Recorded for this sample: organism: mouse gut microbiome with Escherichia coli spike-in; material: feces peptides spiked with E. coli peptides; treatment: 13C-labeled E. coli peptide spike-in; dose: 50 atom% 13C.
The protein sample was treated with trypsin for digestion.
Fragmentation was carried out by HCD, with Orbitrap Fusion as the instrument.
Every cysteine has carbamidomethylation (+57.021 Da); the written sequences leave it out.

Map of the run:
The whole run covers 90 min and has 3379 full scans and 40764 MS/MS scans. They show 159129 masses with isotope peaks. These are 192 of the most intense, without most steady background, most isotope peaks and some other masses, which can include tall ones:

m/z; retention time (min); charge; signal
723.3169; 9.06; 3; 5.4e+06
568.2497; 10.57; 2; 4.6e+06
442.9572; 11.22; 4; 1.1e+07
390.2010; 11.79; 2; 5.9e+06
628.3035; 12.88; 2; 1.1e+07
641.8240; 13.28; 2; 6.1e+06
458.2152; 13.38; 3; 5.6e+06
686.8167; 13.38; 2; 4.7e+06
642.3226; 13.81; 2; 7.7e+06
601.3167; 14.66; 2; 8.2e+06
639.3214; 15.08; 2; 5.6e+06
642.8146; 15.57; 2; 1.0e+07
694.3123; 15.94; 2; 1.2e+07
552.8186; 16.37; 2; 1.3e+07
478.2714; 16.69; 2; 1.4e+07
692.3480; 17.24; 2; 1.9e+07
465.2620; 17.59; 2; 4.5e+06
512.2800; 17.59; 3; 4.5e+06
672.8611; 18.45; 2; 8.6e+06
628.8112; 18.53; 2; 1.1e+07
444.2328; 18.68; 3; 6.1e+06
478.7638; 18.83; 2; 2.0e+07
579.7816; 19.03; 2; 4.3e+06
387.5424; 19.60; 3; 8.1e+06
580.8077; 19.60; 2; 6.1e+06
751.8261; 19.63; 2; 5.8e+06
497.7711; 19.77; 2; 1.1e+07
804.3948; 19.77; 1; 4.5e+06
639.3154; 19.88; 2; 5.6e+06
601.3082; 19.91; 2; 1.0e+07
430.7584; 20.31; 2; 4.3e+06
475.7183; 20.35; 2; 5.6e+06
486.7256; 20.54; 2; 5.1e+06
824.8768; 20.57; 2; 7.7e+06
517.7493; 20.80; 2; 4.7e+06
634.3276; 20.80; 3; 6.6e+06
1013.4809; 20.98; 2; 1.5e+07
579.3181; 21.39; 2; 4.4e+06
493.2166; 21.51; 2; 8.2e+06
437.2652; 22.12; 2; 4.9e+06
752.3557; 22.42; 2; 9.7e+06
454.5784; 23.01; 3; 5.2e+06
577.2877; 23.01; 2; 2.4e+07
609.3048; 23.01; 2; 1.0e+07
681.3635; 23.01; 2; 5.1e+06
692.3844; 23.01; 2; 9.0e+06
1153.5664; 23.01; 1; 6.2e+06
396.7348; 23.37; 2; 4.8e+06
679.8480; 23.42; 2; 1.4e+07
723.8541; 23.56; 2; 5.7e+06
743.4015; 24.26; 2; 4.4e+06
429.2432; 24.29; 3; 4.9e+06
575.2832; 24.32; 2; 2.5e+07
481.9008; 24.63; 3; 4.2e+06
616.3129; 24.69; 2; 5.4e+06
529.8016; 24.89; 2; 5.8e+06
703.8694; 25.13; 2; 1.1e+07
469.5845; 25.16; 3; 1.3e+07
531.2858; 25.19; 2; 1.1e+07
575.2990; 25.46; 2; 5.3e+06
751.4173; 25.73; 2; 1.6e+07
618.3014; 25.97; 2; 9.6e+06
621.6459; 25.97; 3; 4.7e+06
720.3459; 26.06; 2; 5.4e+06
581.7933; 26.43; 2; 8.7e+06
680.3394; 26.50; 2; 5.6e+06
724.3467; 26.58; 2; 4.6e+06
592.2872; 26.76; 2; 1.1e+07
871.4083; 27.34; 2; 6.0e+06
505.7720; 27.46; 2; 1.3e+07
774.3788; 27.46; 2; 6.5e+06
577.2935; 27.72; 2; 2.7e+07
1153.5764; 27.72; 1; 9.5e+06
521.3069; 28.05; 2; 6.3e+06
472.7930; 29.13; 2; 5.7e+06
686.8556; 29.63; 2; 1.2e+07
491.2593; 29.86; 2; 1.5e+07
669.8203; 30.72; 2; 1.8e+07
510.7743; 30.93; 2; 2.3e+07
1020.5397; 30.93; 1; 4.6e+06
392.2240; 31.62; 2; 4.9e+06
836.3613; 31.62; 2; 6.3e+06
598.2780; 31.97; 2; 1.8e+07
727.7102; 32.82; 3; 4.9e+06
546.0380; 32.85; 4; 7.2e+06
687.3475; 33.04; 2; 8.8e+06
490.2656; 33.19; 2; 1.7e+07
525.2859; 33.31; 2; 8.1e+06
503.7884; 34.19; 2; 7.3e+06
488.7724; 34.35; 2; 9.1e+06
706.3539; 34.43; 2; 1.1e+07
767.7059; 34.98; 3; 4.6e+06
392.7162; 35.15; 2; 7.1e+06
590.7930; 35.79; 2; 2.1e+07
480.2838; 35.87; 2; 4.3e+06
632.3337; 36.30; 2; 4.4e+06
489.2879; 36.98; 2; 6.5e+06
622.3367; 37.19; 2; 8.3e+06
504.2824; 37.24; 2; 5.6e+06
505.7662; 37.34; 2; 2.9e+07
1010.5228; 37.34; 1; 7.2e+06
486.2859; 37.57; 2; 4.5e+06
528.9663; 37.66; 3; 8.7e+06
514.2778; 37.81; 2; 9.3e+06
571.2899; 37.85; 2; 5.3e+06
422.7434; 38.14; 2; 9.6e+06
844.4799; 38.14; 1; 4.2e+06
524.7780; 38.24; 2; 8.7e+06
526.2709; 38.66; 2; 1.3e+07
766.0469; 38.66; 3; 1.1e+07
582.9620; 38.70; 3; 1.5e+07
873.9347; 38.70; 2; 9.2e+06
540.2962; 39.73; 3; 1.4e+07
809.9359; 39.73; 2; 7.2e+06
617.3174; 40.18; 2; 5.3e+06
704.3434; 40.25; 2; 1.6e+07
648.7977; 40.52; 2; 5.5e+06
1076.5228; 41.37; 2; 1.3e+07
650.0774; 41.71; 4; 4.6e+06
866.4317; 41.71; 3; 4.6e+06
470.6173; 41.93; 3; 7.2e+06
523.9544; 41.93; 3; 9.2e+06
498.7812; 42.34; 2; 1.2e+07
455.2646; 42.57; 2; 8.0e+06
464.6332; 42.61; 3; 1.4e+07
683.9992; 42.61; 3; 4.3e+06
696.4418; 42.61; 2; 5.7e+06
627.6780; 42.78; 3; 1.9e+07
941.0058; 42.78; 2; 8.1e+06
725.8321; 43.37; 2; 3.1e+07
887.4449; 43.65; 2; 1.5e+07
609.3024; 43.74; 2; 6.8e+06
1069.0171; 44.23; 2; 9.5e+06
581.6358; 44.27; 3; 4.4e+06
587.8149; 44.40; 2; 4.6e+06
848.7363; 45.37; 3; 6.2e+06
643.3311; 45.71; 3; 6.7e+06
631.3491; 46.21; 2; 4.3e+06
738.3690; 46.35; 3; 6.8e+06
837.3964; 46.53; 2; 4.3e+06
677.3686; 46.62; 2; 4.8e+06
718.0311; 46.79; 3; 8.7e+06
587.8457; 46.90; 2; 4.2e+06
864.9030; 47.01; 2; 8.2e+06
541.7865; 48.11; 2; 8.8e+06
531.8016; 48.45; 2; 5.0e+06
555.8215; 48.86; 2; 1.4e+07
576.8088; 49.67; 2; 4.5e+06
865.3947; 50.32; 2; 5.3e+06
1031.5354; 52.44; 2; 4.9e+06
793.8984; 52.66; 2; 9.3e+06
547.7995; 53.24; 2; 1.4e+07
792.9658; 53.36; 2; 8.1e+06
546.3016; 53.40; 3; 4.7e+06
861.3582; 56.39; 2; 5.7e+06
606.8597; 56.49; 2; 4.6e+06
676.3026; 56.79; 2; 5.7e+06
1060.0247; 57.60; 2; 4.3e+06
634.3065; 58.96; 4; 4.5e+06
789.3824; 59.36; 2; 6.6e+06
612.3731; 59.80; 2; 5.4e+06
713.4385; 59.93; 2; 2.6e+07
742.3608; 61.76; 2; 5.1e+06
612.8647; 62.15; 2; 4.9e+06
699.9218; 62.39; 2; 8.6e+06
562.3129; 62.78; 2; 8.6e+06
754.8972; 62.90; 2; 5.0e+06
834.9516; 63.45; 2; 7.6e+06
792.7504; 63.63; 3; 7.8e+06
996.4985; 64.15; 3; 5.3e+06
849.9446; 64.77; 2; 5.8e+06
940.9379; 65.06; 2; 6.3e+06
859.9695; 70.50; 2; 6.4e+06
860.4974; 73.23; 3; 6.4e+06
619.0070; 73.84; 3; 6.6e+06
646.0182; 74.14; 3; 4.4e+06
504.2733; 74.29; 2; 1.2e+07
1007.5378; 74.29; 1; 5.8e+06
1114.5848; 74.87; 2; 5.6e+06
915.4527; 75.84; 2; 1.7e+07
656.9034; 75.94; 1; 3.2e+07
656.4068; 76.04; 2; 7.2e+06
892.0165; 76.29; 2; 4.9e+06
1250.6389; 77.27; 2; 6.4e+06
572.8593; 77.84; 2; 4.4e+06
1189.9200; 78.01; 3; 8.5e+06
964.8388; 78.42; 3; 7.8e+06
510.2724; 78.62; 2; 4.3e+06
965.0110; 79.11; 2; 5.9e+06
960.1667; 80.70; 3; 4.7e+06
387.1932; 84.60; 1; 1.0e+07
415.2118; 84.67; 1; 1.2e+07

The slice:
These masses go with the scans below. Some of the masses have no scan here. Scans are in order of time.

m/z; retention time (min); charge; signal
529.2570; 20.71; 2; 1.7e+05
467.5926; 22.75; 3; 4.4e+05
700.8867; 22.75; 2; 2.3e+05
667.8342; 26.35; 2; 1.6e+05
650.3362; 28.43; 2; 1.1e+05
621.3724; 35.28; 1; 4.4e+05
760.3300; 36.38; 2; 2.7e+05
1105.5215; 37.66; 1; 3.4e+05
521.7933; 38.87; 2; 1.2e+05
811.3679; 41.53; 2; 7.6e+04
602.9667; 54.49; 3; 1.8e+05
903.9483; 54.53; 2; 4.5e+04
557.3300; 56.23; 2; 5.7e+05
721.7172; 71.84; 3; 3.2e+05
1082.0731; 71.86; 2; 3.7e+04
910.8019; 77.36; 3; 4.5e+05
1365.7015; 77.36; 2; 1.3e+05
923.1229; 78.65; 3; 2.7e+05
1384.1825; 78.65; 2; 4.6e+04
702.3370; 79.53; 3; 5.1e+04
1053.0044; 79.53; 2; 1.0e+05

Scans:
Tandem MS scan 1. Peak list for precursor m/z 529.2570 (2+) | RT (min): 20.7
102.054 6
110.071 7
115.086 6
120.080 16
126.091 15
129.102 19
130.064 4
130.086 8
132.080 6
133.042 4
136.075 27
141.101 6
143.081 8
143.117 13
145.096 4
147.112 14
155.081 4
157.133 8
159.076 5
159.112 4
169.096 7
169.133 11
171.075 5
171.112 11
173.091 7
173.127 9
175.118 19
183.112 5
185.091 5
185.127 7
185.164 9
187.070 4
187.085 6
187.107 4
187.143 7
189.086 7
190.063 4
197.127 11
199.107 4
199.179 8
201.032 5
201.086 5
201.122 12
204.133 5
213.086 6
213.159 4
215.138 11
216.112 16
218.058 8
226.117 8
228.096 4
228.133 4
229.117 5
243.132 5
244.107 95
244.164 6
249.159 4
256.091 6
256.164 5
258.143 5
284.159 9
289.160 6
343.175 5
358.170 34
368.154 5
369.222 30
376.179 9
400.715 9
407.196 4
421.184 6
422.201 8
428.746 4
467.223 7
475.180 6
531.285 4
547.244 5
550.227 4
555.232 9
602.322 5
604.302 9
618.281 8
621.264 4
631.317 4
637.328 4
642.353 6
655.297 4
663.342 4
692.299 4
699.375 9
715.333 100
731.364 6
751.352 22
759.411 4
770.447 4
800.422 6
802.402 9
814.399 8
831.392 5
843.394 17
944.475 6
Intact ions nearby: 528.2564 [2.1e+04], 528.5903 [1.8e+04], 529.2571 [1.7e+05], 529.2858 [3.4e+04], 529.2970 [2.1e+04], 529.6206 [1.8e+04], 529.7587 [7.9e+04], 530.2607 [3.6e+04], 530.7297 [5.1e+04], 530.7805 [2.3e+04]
Assignment: GWVPAEENR
Conf.: firm, 99%
Annotation: {"102.054": "immonium E", "175.118": "y1", "216.112": "a2", "244.107": "b2", "289.160": "y2", "343.175": "b3", "358.170": "y6++", "547.244": "y4", "618.281": "y5", "715.333": "y6", "814.399": "y7"}

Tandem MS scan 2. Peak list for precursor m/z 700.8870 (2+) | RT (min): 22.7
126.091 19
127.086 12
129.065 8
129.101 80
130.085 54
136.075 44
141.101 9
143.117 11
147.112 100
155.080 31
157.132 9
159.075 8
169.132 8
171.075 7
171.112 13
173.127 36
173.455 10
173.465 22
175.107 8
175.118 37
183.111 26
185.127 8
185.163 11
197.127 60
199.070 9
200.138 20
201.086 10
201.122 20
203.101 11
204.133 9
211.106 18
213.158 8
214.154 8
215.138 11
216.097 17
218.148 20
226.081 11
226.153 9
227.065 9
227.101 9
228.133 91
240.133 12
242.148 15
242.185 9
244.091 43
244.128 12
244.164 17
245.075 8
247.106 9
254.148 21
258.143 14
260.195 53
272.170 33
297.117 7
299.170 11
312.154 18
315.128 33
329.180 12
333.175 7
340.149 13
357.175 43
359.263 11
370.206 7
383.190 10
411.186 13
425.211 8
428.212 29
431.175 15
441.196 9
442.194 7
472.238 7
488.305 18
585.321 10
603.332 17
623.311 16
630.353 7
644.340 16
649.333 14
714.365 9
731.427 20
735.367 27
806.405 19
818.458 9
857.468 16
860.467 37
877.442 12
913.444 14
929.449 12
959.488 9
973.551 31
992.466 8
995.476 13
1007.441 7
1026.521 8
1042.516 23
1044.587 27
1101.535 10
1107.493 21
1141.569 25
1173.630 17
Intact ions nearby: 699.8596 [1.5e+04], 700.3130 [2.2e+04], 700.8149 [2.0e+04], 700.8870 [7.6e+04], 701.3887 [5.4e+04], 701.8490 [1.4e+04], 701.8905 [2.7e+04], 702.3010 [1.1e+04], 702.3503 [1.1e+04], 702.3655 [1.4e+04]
Assignment: INEALEKDEVIK
Conf.: firm, 99%
Annotation: {"129.101": "y1-H2O", "130.085": "y1-NH3", "147.112": "y1", "200.138": "a2", "211.106": "b2-NH3", "228.133": "b2", "242.185": "y2-H2O", "260.195": "y2", "297.117": "internal NEA-H2O", "315.128": "internal NEA", "329.180": "a3", "340.149": "b3-NH3", "357.175": "b3", "359.263": "y3", "411.186": "b4-NH3", "428.212": "b4", "472.238": "internal KDEV", "488.305": "y4", "585.321": "y5-H2O", "603.332": "y5", "644.340": "y11++", "731.427": "y6", "860.467": "y7", "973.551": "y8", "1044.587": "y9", "1141.569": "b10", "1173.630": "y10"}

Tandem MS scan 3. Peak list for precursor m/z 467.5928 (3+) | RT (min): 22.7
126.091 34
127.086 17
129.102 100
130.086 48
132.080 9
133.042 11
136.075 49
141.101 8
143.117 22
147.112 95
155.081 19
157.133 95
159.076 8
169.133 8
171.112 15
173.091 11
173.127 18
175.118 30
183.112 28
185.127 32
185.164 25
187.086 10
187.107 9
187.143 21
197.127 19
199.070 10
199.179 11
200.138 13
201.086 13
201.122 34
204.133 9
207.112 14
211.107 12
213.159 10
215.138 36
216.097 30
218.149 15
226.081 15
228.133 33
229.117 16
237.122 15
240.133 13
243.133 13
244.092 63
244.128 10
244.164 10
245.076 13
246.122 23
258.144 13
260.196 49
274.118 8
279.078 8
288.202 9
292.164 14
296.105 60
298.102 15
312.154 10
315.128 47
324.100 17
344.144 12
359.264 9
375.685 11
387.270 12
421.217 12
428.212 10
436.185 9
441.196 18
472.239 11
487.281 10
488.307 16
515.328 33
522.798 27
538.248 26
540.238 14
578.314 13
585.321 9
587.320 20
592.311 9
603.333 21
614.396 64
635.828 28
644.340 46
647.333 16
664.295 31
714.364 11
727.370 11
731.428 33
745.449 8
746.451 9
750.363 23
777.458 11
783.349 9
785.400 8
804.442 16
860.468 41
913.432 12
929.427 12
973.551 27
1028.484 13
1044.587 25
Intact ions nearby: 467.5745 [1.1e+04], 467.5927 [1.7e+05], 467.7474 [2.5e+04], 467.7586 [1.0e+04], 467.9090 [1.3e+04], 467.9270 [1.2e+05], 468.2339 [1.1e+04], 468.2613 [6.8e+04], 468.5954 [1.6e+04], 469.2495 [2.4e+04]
The same neutral mass as scan 2, at another charge and at about the same time. Recurring here: that scan's y3, y4, y5, y6, y7, y8, y9 and y11++.
Assignment: INEALEKDEVIK
Conf.: firm, 99%
Annotation: {"129.102": "y1-H2O", "130.086": "y1-NH3", "147.112": "y1", "200.138": "a2", "211.107": "b2-NH3", "228.133": "b2", "260.196": "y2", "315.128": "internal NEA", "344.144": "internal DEV", "359.264": "y3", "428.212": "b4", "472.239": "internal KDEV", "487.281": "y8++", "488.307": "y4", "522.798": "y9++", "578.314": "y10-H2O++", "585.321": "y5-H2O", "587.320": "y10++", "603.333": "y5", "635.828": "y11-NH3++", "644.340": "y11++", "731.428": "y6", "860.468": "y7", "973.551": "y8", "1044.587": "y9"}

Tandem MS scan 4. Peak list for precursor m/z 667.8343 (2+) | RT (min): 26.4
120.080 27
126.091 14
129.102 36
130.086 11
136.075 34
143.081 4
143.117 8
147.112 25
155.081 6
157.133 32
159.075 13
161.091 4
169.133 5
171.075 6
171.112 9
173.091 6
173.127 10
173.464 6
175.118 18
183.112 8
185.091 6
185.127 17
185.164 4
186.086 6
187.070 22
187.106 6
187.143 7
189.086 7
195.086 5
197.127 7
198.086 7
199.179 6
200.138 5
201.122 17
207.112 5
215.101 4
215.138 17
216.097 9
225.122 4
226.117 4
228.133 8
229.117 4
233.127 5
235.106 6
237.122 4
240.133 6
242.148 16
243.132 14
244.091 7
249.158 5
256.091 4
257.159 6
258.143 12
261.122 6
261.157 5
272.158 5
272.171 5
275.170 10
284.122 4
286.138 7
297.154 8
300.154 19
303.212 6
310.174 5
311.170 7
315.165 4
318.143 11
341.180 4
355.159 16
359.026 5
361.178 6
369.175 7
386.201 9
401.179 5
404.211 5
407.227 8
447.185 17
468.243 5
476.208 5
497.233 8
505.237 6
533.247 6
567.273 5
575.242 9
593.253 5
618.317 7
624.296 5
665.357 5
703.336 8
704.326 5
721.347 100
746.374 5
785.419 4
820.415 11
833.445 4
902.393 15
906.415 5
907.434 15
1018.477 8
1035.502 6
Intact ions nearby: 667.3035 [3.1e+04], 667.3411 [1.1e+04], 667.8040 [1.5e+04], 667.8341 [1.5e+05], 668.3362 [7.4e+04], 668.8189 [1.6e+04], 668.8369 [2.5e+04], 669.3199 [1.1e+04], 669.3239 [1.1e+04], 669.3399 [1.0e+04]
Assignment: DAIQSVPGYEQK
Conf.: firm, 99%
Annotation: {"129.102": "y1-H2O", "130.086": "y1-NH3", "136.075": "immonium Y", "147.112": "y1", "159.075": "a2", "187.070": "b2", "257.159": "y2-H2O", "258.143": "y2-NH3", "272.158": "a3", "275.170": "y2", "297.154": "internal QSV-H2O", "300.154": "b3", "315.165": "internal QSV", "318.143": "internal PGY", "341.180": "internal SVPG", "361.178": "y6++", "386.201": "y3-H2O", "404.211": "y3", "447.185": "internal PGYE", "497.233": "b5-H2O", "567.273": "y4", "575.242": "internal PGYEQ", "624.296": "y5", "703.336": "y6-H2O", "704.326": "y6-NH3", "721.347": "y6", "820.415": "y7", "1018.477": "y9-NH3", "1035.502": "y9"}

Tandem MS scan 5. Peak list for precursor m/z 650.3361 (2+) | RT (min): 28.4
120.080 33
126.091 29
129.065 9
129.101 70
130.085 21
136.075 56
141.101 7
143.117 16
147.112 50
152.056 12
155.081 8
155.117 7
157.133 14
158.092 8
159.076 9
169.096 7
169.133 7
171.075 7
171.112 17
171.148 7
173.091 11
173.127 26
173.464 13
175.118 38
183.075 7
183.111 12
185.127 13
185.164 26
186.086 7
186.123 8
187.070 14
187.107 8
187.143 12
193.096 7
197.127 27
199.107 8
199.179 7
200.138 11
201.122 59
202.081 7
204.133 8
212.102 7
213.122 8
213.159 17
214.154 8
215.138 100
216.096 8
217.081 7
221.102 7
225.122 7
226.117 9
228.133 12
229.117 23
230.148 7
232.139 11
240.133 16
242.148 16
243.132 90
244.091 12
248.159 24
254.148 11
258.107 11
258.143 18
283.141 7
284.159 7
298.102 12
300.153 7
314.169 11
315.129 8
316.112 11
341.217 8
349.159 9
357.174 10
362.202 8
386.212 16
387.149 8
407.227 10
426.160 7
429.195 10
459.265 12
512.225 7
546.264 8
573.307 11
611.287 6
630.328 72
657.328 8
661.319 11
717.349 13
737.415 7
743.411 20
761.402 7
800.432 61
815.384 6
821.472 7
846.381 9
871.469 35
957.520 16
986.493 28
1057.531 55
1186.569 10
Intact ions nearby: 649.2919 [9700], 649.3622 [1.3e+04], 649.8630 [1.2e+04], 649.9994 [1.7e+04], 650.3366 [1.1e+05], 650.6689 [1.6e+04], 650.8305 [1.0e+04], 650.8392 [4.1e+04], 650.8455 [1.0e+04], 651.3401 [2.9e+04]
Assignment: IEADAGLGNGGLGR
Conf.: firm, 99%
Annotation: {"158.092": "y1-NH3", "175.118": "y1", "215.138": "a2", "225.122": "b2-H2O", "228.133": "internal GLG", "232.139": "y2", "242.148": "internal AGL", "243.132": "b2", "244.091": "internal DAG", "258.107": "internal ADA", "298.102": "internal EAD-H2O", "314.169": "b3", "315.129": "internal ADAG", "316.112": "internal EAD", "357.174": "internal DAGL", "387.149": "internal EADA", "429.195": "b4", "459.265": "y5", "573.307": "y6", "630.328": "y7", "743.411": "y8", "800.432": "y9", "871.469": "y10", "986.493": "y11", "1057.531": "y12", "1186.569": "y13"}

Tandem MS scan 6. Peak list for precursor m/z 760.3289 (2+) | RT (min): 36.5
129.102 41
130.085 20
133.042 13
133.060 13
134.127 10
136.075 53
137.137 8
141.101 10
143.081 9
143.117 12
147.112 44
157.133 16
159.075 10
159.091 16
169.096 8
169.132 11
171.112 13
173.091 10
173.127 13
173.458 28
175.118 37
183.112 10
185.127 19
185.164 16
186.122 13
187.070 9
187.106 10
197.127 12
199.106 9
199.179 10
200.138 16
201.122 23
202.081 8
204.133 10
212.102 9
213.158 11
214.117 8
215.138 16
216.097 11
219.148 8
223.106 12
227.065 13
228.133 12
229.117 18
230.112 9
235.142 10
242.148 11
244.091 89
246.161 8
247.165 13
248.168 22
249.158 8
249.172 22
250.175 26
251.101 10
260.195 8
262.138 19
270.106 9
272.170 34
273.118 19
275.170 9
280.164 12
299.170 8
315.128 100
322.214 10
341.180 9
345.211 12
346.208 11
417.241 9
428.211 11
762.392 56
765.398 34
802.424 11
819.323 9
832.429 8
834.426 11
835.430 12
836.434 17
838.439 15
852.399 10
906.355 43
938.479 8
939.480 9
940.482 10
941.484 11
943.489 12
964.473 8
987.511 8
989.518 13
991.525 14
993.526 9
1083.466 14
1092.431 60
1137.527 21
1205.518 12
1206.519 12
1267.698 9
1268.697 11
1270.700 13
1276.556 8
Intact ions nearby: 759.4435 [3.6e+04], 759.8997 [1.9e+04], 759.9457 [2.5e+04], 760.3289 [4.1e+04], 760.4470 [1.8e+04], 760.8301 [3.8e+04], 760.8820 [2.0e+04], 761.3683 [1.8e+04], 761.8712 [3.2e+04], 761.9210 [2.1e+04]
Assignment: DQALWSECEEPR
Conf.: firm, 99%
Annotation: {"133.042": "immonium C(cam)", "159.091": "immonium W", "175.118": "y1", "216.097": "a2", "227.065": "b2-NH3", "244.091": "b2", "272.170": "y2", "315.128": "b3", "428.211": "b4", "819.323": "y6", "906.355": "y7", "1092.431": "y8", "1205.518": "y9", "1206.519": "y9 isotope", "1276.556": "y10"}

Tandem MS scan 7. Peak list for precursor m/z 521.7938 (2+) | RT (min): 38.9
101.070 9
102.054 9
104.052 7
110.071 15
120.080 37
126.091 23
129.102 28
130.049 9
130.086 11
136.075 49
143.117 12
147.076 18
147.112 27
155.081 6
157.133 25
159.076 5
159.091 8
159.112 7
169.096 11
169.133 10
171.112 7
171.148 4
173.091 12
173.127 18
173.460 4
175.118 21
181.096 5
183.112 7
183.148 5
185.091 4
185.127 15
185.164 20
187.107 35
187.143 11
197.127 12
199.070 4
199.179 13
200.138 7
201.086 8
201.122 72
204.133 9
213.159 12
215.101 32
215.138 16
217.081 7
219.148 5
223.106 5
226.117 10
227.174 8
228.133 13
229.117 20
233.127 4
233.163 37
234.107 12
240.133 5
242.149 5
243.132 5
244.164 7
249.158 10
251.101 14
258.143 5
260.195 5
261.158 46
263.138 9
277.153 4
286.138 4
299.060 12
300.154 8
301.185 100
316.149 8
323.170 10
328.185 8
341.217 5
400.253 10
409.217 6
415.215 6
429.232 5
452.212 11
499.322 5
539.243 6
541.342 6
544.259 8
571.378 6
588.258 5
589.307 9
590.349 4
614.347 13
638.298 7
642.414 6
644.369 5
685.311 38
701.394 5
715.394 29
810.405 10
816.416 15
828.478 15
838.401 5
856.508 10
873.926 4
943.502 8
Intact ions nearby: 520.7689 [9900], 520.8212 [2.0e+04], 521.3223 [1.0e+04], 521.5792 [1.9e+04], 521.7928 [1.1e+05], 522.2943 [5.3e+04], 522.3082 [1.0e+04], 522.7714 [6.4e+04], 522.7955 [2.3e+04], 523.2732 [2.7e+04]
Assignment: VDITDVVPGK
Conf.: firm, 99%
Annotation: {"129.102": "y1-H2O", "130.086": "y1-NH3", "147.112": "y1", "187.107": "a2", "204.133": "y2", "215.101": "b2", "301.185": "y3", "316.149": "internal TDV", "328.185": "b3", "400.253": "y4", "415.215": "internal TDVV", "429.232": "b4", "499.322": "y5", "544.259": "b5", "614.347": "y6", "715.394": "y7", "828.478": "y8", "943.502": "y9"}

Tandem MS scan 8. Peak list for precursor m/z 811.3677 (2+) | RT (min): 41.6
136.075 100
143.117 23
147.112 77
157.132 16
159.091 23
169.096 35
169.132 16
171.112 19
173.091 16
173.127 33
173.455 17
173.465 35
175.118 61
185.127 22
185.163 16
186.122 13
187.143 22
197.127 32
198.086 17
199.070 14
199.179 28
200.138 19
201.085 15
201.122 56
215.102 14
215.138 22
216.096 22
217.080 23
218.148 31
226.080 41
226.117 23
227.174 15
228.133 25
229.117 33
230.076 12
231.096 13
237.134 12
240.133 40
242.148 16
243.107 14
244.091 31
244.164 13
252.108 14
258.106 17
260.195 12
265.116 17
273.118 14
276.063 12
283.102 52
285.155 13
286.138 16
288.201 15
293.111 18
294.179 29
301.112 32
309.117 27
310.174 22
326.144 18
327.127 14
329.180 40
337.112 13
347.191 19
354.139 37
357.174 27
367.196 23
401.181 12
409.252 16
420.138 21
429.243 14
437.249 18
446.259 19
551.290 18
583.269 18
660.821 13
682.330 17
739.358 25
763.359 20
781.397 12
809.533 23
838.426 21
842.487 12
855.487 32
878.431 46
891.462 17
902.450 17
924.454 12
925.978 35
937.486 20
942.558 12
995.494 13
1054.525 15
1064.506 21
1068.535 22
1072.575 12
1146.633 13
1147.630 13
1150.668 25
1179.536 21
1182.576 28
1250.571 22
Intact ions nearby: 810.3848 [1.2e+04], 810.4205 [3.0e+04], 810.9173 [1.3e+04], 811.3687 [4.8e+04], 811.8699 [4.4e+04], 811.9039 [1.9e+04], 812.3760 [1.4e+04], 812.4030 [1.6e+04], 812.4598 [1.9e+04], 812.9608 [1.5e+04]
Assignment: ENGAADWGNNFVEAK
Conf.: firm, 99%
Annotation: {"147.112": "y1", "159.091": "immonium W", "200.138": "y2-H2O", "201.122": "y2-NH3", "216.096": "a2", "218.148": "y2", "226.080": "b2-H2O", "243.107": "internal NGA", "244.091": "b2", "258.106": "internal AAD", "273.118": "a3", "283.102": "b3-H2O", "301.112": "b3", "329.180": "y3-H2O", "347.191": "y3", "354.139": "b4-H2O", "446.259": "y4", "878.431": "y8", "1064.506": "y9", "1179.536": "y10", "1250.571": "y11"}

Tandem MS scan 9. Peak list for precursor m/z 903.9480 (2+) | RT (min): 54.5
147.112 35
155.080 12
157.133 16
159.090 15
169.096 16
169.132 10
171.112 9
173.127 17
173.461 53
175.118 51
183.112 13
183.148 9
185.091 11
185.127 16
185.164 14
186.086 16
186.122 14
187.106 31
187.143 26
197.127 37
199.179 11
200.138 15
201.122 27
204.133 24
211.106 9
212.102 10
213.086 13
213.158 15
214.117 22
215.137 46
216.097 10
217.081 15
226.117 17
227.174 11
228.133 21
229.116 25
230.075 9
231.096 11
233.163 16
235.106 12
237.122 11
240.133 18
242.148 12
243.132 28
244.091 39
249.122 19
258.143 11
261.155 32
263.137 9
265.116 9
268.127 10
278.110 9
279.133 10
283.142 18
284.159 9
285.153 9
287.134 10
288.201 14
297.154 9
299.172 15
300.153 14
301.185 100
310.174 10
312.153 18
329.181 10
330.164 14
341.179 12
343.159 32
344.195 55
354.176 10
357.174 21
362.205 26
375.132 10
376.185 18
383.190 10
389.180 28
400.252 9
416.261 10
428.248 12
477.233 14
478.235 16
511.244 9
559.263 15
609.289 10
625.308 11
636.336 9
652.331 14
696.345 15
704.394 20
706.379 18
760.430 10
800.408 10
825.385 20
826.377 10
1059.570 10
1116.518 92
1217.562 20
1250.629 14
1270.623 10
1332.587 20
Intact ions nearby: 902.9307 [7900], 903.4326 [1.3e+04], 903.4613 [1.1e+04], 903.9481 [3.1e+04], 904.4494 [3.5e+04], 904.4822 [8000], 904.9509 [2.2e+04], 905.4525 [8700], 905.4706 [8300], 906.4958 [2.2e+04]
Assignment: ITFLDTPGHEAFTAMR
Conf.: firm, 99%
Annotation: {"175.118": "y1", "187.143": "a2", "197.127": "b2-H2O", "215.137": "b2", "312.153": "internal LDT-H2O", "330.164": "internal LDT", "344.195": "b3-H2O", "362.205": "b3", "376.185": "internal FLD", "477.233": "internal TFLD", "609.289": "y11++", "625.308": "y5", "696.345": "y6", "825.385": "y7", "1116.518": "y10", "1217.562": "y11", "1332.587": "y12"}

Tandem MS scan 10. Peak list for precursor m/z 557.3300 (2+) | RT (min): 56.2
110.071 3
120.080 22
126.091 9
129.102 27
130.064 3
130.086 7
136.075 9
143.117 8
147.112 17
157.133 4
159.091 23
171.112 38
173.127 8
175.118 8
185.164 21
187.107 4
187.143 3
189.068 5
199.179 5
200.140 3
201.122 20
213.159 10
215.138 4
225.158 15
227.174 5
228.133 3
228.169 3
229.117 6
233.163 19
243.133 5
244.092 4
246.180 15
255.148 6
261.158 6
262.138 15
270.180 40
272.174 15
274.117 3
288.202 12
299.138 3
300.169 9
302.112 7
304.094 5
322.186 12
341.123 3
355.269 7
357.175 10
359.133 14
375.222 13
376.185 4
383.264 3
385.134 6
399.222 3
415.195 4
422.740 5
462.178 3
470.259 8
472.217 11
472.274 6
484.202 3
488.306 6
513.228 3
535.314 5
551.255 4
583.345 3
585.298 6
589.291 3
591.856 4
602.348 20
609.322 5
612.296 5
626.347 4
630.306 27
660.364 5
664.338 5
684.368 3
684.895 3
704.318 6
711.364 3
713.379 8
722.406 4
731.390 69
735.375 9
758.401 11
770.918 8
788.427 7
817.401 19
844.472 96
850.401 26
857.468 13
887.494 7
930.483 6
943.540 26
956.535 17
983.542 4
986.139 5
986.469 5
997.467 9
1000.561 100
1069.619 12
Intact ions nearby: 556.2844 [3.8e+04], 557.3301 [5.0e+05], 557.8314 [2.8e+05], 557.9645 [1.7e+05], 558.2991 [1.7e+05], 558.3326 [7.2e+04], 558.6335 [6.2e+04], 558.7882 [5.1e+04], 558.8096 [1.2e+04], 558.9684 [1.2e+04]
Assignment: IGVIENLLDK
Conf.: firm, 99%
Annotation: {"129.102": "y1-H2O", "130.086": "y1-NH3", "143.117": "a2", "147.112": "y1", "171.112": "b2", "185.164": "internal VI-CO", "199.179": "internal LL-CO", "200.140": "internal NL-CO", "201.122": "internal LD-CO", "213.159": "internal VI", "215.138": "internal IE-CO", "227.174": "internal LL", "228.133": "internal NL", "229.117": "internal LD", "243.133": "internal IE", "244.092": "internal EN", "262.138": "y2", "270.180": "b3", "355.269": "a4", "357.175": "internal IEN", "375.222": "y3", "383.264": "b4", "399.222": "internal GVIE", "422.740": "y7++", "470.259": "internal IENL", "472.274": "y8++", "488.306": "y4", "602.348": "y5", "609.322": "b6-NH3", "626.347": "b6", "713.379": "y6-H2O", "722.406": "b7-NH3", "731.390": "y6", "844.472": "y7", "943.540": "y8", "983.542": "y9-NH3", "1000.561": "y9"}

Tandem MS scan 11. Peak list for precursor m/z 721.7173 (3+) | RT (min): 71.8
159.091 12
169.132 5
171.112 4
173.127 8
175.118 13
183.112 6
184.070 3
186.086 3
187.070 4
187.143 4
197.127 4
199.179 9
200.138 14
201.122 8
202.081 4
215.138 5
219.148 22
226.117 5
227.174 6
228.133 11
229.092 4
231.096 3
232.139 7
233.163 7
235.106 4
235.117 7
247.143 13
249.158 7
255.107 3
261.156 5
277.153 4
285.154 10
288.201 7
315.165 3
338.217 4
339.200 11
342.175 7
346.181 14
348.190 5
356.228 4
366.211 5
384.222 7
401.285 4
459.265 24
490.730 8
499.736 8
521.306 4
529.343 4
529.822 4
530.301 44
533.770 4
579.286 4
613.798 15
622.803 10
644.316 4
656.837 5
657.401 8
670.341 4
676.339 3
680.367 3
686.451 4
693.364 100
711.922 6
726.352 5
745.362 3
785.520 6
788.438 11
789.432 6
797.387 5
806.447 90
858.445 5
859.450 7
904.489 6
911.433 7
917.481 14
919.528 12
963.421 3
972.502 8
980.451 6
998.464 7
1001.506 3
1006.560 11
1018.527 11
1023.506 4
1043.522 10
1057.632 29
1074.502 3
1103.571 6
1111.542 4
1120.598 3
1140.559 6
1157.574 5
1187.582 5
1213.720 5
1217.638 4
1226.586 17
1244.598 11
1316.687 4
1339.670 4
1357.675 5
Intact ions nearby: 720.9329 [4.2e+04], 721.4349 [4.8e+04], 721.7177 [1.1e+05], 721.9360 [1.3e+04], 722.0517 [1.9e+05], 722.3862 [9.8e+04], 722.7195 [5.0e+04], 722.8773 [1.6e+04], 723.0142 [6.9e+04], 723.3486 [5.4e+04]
Assignment: FVPHYTLNANSIIYALNGR
Conf.: firm, 99%
Annotation: {"169.132": "internal VP-CO", "173.127": "internal SI-CO", "175.118": "y1", "183.112": "internal SI-H2O", "184.070": "internal NS-H2O", "186.086": "internal NA", "187.143": "internal TL-CO", "197.127": "internal VP", "199.179": "internal II-CO", "200.138": "internal LN-CO", "201.122": "internal SI", "202.081": "internal NS", "215.138": "internal TL", "219.148": "a2", "227.174": "internal II", "228.133": "internal LN", "232.139": "y2", "235.106": "internal YA", "235.117": "internal PH", "247.143": "b2", "249.158": "internal IY-CO", "277.153": "internal IY", "285.154": "internal LNG", "315.165": "internal NSI", "346.181": "y3", "348.190": "internal IYA", "459.265": "y4", "530.301": "y5", "579.286": "b10++", "613.798": "b11-H2O++", "622.803": "b11++", "644.316": "b5", "670.341": "b12-H2O++", "676.339": "y6-NH3", "693.364": "y6", "726.352": "internal PHYTLN", "745.362": "b6", "806.447": "y7", "858.445": "b7", "919.528": "y8", "1006.560": "y9", "1043.522": "b9", "1103.571": "y10-NH3", "1120.598": "y10", "1157.574": "b10", "1226.586": "b11-H2O", "1244.598": "b11", "1339.670": "b12-H2O", "1357.675": "b12"}

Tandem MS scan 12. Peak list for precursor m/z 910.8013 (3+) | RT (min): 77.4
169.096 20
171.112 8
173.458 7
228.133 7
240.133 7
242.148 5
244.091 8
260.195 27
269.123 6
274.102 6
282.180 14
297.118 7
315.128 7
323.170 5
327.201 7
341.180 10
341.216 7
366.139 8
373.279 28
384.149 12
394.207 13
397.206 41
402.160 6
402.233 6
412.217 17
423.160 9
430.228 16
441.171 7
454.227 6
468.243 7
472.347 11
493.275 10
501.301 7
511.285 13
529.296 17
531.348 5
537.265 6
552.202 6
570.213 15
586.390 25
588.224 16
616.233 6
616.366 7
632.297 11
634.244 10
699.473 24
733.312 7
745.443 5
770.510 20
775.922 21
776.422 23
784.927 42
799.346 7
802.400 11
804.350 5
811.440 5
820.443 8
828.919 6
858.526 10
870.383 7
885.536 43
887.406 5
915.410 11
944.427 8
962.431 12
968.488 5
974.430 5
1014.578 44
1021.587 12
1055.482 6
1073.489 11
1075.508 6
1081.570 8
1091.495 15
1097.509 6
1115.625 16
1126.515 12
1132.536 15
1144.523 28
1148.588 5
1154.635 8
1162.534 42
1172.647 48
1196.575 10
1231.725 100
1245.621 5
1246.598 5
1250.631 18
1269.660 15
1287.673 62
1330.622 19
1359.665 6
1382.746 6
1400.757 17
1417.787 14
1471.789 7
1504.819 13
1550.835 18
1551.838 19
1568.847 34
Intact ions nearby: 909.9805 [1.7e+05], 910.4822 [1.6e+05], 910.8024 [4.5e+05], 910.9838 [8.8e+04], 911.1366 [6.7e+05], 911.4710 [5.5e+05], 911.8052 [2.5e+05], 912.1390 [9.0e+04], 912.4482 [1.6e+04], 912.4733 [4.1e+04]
Assignment: GLSTAVGDEGGFAPALDGTEDALNVIIK
Conf.: firm, 99%
Annotation: {"169.096": "internal AP", "171.112": "b2", "228.133": "internal LN", "240.133": "b3-H2O", "260.195": "y2", "274.102": "internal DGT", "282.180": "internal PAL", "327.201": "internal LNV", "341.180": "b4-H2O", "373.279": "y3", "397.206": "internal PALD", "402.233": "a5", "412.217": "b5-H2O", "430.228": "b5", "454.227": "internal PALDG", "472.347": "y4", "501.301": "a6", "511.285": "b6-H2O", "529.296": "b6", "586.390": "y5", "699.473": "y6", "770.510": "y7", "775.922": "y15-H2O++", "776.422": "y15-H2O++ isotope", "784.927": "y15++", "811.440": "y16-H2O++", "820.443": "y16++", "885.536": "y8", "887.406": "b10", "944.427": "b11", "1014.578": "y9", "1073.489": "b12-H2O", "1091.495": "b12", "1115.625": "y10", "1144.523": "b13-H2O", "1154.635": "y11-H2O", "1162.534": "b13", "1172.647": "y11", "1269.660": "y12-H2O", "1287.673": "y12", "1330.622": "b15", "1382.746": "y13-H2O", "1400.757": "y13", "1471.789": "y14", "1550.835": "y15-H2O", "1551.838": "y15-H2O isotope", "1568.847": "y15"}
Another precursor seems to contribute: EGGASGEPLYLDVLASLK, 2+, precursor 909.98. Ions: b3 244.091, b4 315.128, b5 402.160, y5 531.348, b7 588.224, y7 745.443, y8 858.526, y9 1021.587, y11 1231.725, y13 1417.787, y14 1504.819

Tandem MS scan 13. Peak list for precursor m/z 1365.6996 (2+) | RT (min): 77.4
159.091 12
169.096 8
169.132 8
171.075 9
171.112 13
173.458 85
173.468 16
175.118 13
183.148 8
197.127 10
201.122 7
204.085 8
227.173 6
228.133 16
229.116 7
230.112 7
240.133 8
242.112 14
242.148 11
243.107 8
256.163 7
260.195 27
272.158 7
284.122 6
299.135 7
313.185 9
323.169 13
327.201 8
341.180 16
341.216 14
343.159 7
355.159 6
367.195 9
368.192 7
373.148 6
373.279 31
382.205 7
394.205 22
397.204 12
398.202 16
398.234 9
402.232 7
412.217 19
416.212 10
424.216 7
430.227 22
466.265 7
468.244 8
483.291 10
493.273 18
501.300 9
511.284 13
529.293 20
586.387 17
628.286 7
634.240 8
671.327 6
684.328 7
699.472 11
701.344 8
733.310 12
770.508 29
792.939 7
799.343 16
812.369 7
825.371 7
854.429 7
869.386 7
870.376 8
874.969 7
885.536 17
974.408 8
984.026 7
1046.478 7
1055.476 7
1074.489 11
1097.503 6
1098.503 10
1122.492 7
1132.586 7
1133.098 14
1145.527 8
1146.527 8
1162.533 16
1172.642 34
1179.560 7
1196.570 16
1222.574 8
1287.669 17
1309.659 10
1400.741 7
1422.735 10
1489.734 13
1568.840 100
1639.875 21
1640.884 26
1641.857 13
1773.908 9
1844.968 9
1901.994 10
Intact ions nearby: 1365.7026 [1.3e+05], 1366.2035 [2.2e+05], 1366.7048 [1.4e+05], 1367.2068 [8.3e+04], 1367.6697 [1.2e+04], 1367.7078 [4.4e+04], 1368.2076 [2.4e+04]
The same neutral mass as scan 12, in a different charge state and at about the same time. Shared peaks include scan 12's y5, y6, y7, y8, y11, y12, y13 and y15.
Assignment: GLSTAVGDEGGFAPALDGTEDALNVIIK
Conf.: firm, 99%
Annotation: {"171.112": "b2", "228.133": "internal AVG", "240.133": "b3-H2O", "260.195": "y2", "272.158": "internal TAV", "327.201": "internal LNV", "341.180": "b4-H2O", "343.159": "internal AVGD", "373.279": "y3", "397.204": "internal PALD", "398.234": "internal ALNV", "402.232": "a5", "412.217": "b5-H2O", "430.227": "b5", "501.300": "a6", "511.284": "b6-H2O", "529.293": "b6", "586.387": "y5", "699.472": "y6", "701.344": "b8", "770.508": "y7", "812.369": "b9-H2O", "869.386": "b10-H2O", "885.536": "y8", "1162.533": "b13", "1172.642": "y11", "1287.669": "y12", "1400.741": "y13", "1568.840": "y15", "1639.875": "y16", "1640.884": "y16 isotope"}

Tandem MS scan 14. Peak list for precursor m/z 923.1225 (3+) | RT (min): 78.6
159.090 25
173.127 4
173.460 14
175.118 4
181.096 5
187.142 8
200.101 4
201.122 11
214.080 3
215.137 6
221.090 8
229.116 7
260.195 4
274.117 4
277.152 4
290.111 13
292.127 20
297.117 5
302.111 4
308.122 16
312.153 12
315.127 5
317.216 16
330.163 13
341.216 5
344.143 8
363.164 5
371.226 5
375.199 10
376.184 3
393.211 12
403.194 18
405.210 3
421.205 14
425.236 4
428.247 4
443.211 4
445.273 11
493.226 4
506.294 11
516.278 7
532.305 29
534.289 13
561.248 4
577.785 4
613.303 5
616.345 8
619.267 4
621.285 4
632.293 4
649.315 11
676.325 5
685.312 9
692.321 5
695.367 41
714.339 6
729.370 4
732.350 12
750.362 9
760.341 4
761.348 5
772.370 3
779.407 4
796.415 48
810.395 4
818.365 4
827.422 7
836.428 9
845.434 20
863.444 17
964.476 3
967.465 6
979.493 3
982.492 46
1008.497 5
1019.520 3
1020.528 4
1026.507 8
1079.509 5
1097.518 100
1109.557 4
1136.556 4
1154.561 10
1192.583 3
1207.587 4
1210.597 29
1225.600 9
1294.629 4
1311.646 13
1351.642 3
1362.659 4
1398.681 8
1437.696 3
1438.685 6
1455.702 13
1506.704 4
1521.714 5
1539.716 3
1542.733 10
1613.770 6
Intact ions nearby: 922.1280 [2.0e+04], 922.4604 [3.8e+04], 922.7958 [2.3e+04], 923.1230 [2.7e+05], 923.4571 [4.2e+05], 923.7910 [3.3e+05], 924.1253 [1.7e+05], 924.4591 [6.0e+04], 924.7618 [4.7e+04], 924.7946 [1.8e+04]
Assignment: YGSIIDTIYQASGSTIDWTYSQGIK
Conf.: firm, 99%
Annotation: {"159.090": "immonium W", "173.127": "internal SI-CO", "187.142": "internal TI-CO", "200.101": "internal QA", "201.122": "internal SI", "215.137": "internal TI", "221.090": "b2", "229.116": "internal ID", "260.195": "y2", "274.117": "internal DW-CO", "277.152": "internal IY", "290.111": "b3-H2O", "292.127": "internal YQ", "302.111": "internal DW", "308.122": "b3", "312.153": "internal IDT-H2O", "317.216": "y3", "330.163": "internal IDT", "363.164": "internal YQA", "371.226": "internal GSII", "393.211": "a4", "403.194": "b4-H2O", "405.210": "internal IYQ", "421.205": "b4", "428.247": "y4-NH3", "445.273": "y4", "493.226": "internal DTIY", "506.294": "a5", "516.278": "b5-H2O", "532.305": "y5", "534.289": "b5", "649.315": "b6", "695.367": "y6", "732.350": "b7-H2O", "750.362": "b7", "796.415": "y7", "845.434": "b8-H2O", "863.444": "b8", "964.476": "y8-H2O", "982.492": "y8", "1008.497": "b9-H2O", "1026.507": "b9", "1079.509": "y9-H2O", "1097.518": "y9", "1136.556": "b10-H2O", "1154.561": "b10", "1192.583": "y10-H2O", "1207.587": "b11-H2O", "1210.597": "y10", "1225.600": "b11", "1294.629": "b12-H2O", "1311.646": "y11", "1351.642": "b13-H2O", "1398.681": "y12", "1437.696": "y13-H2O", "1438.685": "b14-H2O", "1455.702": "y13", "1539.716": "b15-H2O", "1542.733": "y14", "1613.770": "y15"}

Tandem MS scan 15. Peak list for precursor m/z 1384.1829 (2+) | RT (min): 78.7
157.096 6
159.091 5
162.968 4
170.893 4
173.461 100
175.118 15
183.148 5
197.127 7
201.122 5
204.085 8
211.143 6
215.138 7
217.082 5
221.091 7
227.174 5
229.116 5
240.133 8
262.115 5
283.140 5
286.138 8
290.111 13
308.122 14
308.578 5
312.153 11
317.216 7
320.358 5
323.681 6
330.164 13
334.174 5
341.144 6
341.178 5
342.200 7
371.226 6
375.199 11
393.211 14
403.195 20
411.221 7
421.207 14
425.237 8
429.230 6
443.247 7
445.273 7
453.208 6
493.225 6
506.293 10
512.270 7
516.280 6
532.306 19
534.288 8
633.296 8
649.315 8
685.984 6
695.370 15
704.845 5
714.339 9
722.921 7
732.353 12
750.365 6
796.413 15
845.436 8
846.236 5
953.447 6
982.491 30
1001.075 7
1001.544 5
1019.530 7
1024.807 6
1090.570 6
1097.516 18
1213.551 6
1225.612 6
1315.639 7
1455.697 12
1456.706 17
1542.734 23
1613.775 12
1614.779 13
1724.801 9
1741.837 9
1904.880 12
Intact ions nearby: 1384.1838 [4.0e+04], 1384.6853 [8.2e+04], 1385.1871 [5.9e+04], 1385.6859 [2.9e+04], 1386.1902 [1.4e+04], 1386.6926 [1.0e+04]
Same neutral mass as scan 14, at another charge and at about the same time. The peaks in common include scan 14's y5, y6, y7, y8, y9, y13, y14 and y15.
Assignment: YGSIIDTIYQASGSTIDWTYSQGIK
Conf.: firm, 99%
Annotation: {"159.091": "immonium W", "197.127": "internal TI-H2O", "201.122": "internal SI", "215.138": "internal TI", "217.082": "internal DT", "221.091": "b2", "227.174": "internal II", "229.116": "internal ID", "290.111": "b3-H2O", "308.122": "b3", "312.153": "internal IDT-H2O", "317.216": "y3", "330.164": "internal IDT", "342.200": "internal IID", "371.226": "internal GSII", "393.211": "a4", "403.195": "b4-H2O", "421.207": "b4", "429.230": "internal SIID", "443.247": "internal IIDT", "445.273": "y4", "493.225": "internal DTIY", "506.293": "a5", "516.280": "b5-H2O", "532.306": "y5", "534.288": "b5", "649.315": "b6", "695.370": "y6", "732.353": "b7-H2O", "750.365": "b7", "796.413": "y7", "845.436": "b8-H2O", "982.491": "y8", "1097.516": "y9", "1225.612": "b11", "1455.697": "y13", "1456.706": "b14", "1542.734": "y14", "1613.775": "y15", "1614.779": "y15 isotope", "1724.801": "y16-NH3", "1741.837": "y16", "1904.880": "y17"}

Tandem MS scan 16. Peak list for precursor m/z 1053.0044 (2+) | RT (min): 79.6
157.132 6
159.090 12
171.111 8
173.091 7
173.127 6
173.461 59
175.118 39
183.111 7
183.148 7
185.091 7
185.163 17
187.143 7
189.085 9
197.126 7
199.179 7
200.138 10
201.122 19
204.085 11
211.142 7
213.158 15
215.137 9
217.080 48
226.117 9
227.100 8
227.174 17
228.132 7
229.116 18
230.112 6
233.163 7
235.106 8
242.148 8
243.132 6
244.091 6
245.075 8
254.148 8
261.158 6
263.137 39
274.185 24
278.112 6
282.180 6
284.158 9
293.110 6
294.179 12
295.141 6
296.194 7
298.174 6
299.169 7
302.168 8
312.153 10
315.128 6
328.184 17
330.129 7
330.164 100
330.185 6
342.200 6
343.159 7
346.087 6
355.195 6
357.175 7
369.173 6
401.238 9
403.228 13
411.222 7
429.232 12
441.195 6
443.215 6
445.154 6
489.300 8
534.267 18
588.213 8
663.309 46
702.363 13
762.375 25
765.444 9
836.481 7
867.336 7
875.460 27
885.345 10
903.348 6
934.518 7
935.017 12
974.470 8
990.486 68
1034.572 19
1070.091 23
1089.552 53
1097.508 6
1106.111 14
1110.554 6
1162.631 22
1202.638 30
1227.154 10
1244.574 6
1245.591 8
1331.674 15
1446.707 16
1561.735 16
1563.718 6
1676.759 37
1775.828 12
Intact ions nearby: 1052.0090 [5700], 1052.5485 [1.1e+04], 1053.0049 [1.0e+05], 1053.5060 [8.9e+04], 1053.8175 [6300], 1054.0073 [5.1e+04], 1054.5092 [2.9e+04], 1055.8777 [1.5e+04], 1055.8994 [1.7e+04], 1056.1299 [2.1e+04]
Assignment: TDLVDDDELVDLVEMEVR
Conf.: firm, 99%
Annotation: {"175.118": "y1", "185.163": "internal LV-CO", "189.085": "a2", "201.122": "internal DL-CO", "213.158": "internal LV", "215.137": "internal EL-CO", "217.080": "b2", "229.116": "internal DL", "243.132": "internal EL", "245.075": "internal DE", "274.185": "y2", "302.168": "a3", "312.153": "b3-H2O", "328.184": "internal DLV", "330.129": "internal VDD", "330.164": "b3", "342.200": "internal ELV", "346.087": "internal DDD", "401.238": "a4", "403.228": "y3", "411.222": "b4-H2O", "429.232": "b4", "445.154": "internal VDDD", "534.267": "y4", "663.309": "y5", "762.375": "y6", "875.460": "y7", "885.345": "b8-H2O", "903.348": "b8", "990.486": "y8", "1089.552": "y9", "1202.638": "y10", "1331.674": "y11", "1446.707": "y12", "1561.735": "y13", "1676.759": "y14", "1775.828": "y15"}

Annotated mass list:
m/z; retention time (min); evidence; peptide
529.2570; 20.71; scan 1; GWVPAEENR
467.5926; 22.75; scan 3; INEALEKDEVIK
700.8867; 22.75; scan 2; INEALEKDEVIK
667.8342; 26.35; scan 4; DAIQSVPGYEQK
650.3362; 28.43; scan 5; IEADAGLGNGGLGR
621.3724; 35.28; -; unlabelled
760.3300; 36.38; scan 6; DQALWSECEEPR
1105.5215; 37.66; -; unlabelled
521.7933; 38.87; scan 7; VDITDVVPGK
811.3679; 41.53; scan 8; ENGAADWGNNFVEAK
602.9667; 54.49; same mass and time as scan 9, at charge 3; ITFLDTPGHEAFTAMR
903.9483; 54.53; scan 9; ITFLDTPGHEAFTAMR
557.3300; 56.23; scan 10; IGVIENLLDK
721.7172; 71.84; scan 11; FVPHYTLNANSIIYALNGR
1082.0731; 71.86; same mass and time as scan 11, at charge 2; FVPHYTLNANSIIYALNGR
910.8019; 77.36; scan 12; GLSTAVGDEGGFAPALDGTEDALNVIIK
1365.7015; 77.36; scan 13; GLSTAVGDEGGFAPALDGTEDALNVIIK
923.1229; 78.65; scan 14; YGSIIDTIYQASGSTIDWTYSQGIK
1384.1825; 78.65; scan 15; YGSIIDTIYQASGSTIDWTYSQGIK
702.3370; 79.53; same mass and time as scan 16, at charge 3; TDLVDDDELVDLVEMEVR
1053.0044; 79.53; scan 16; TDLVDDDELVDLVEMEVR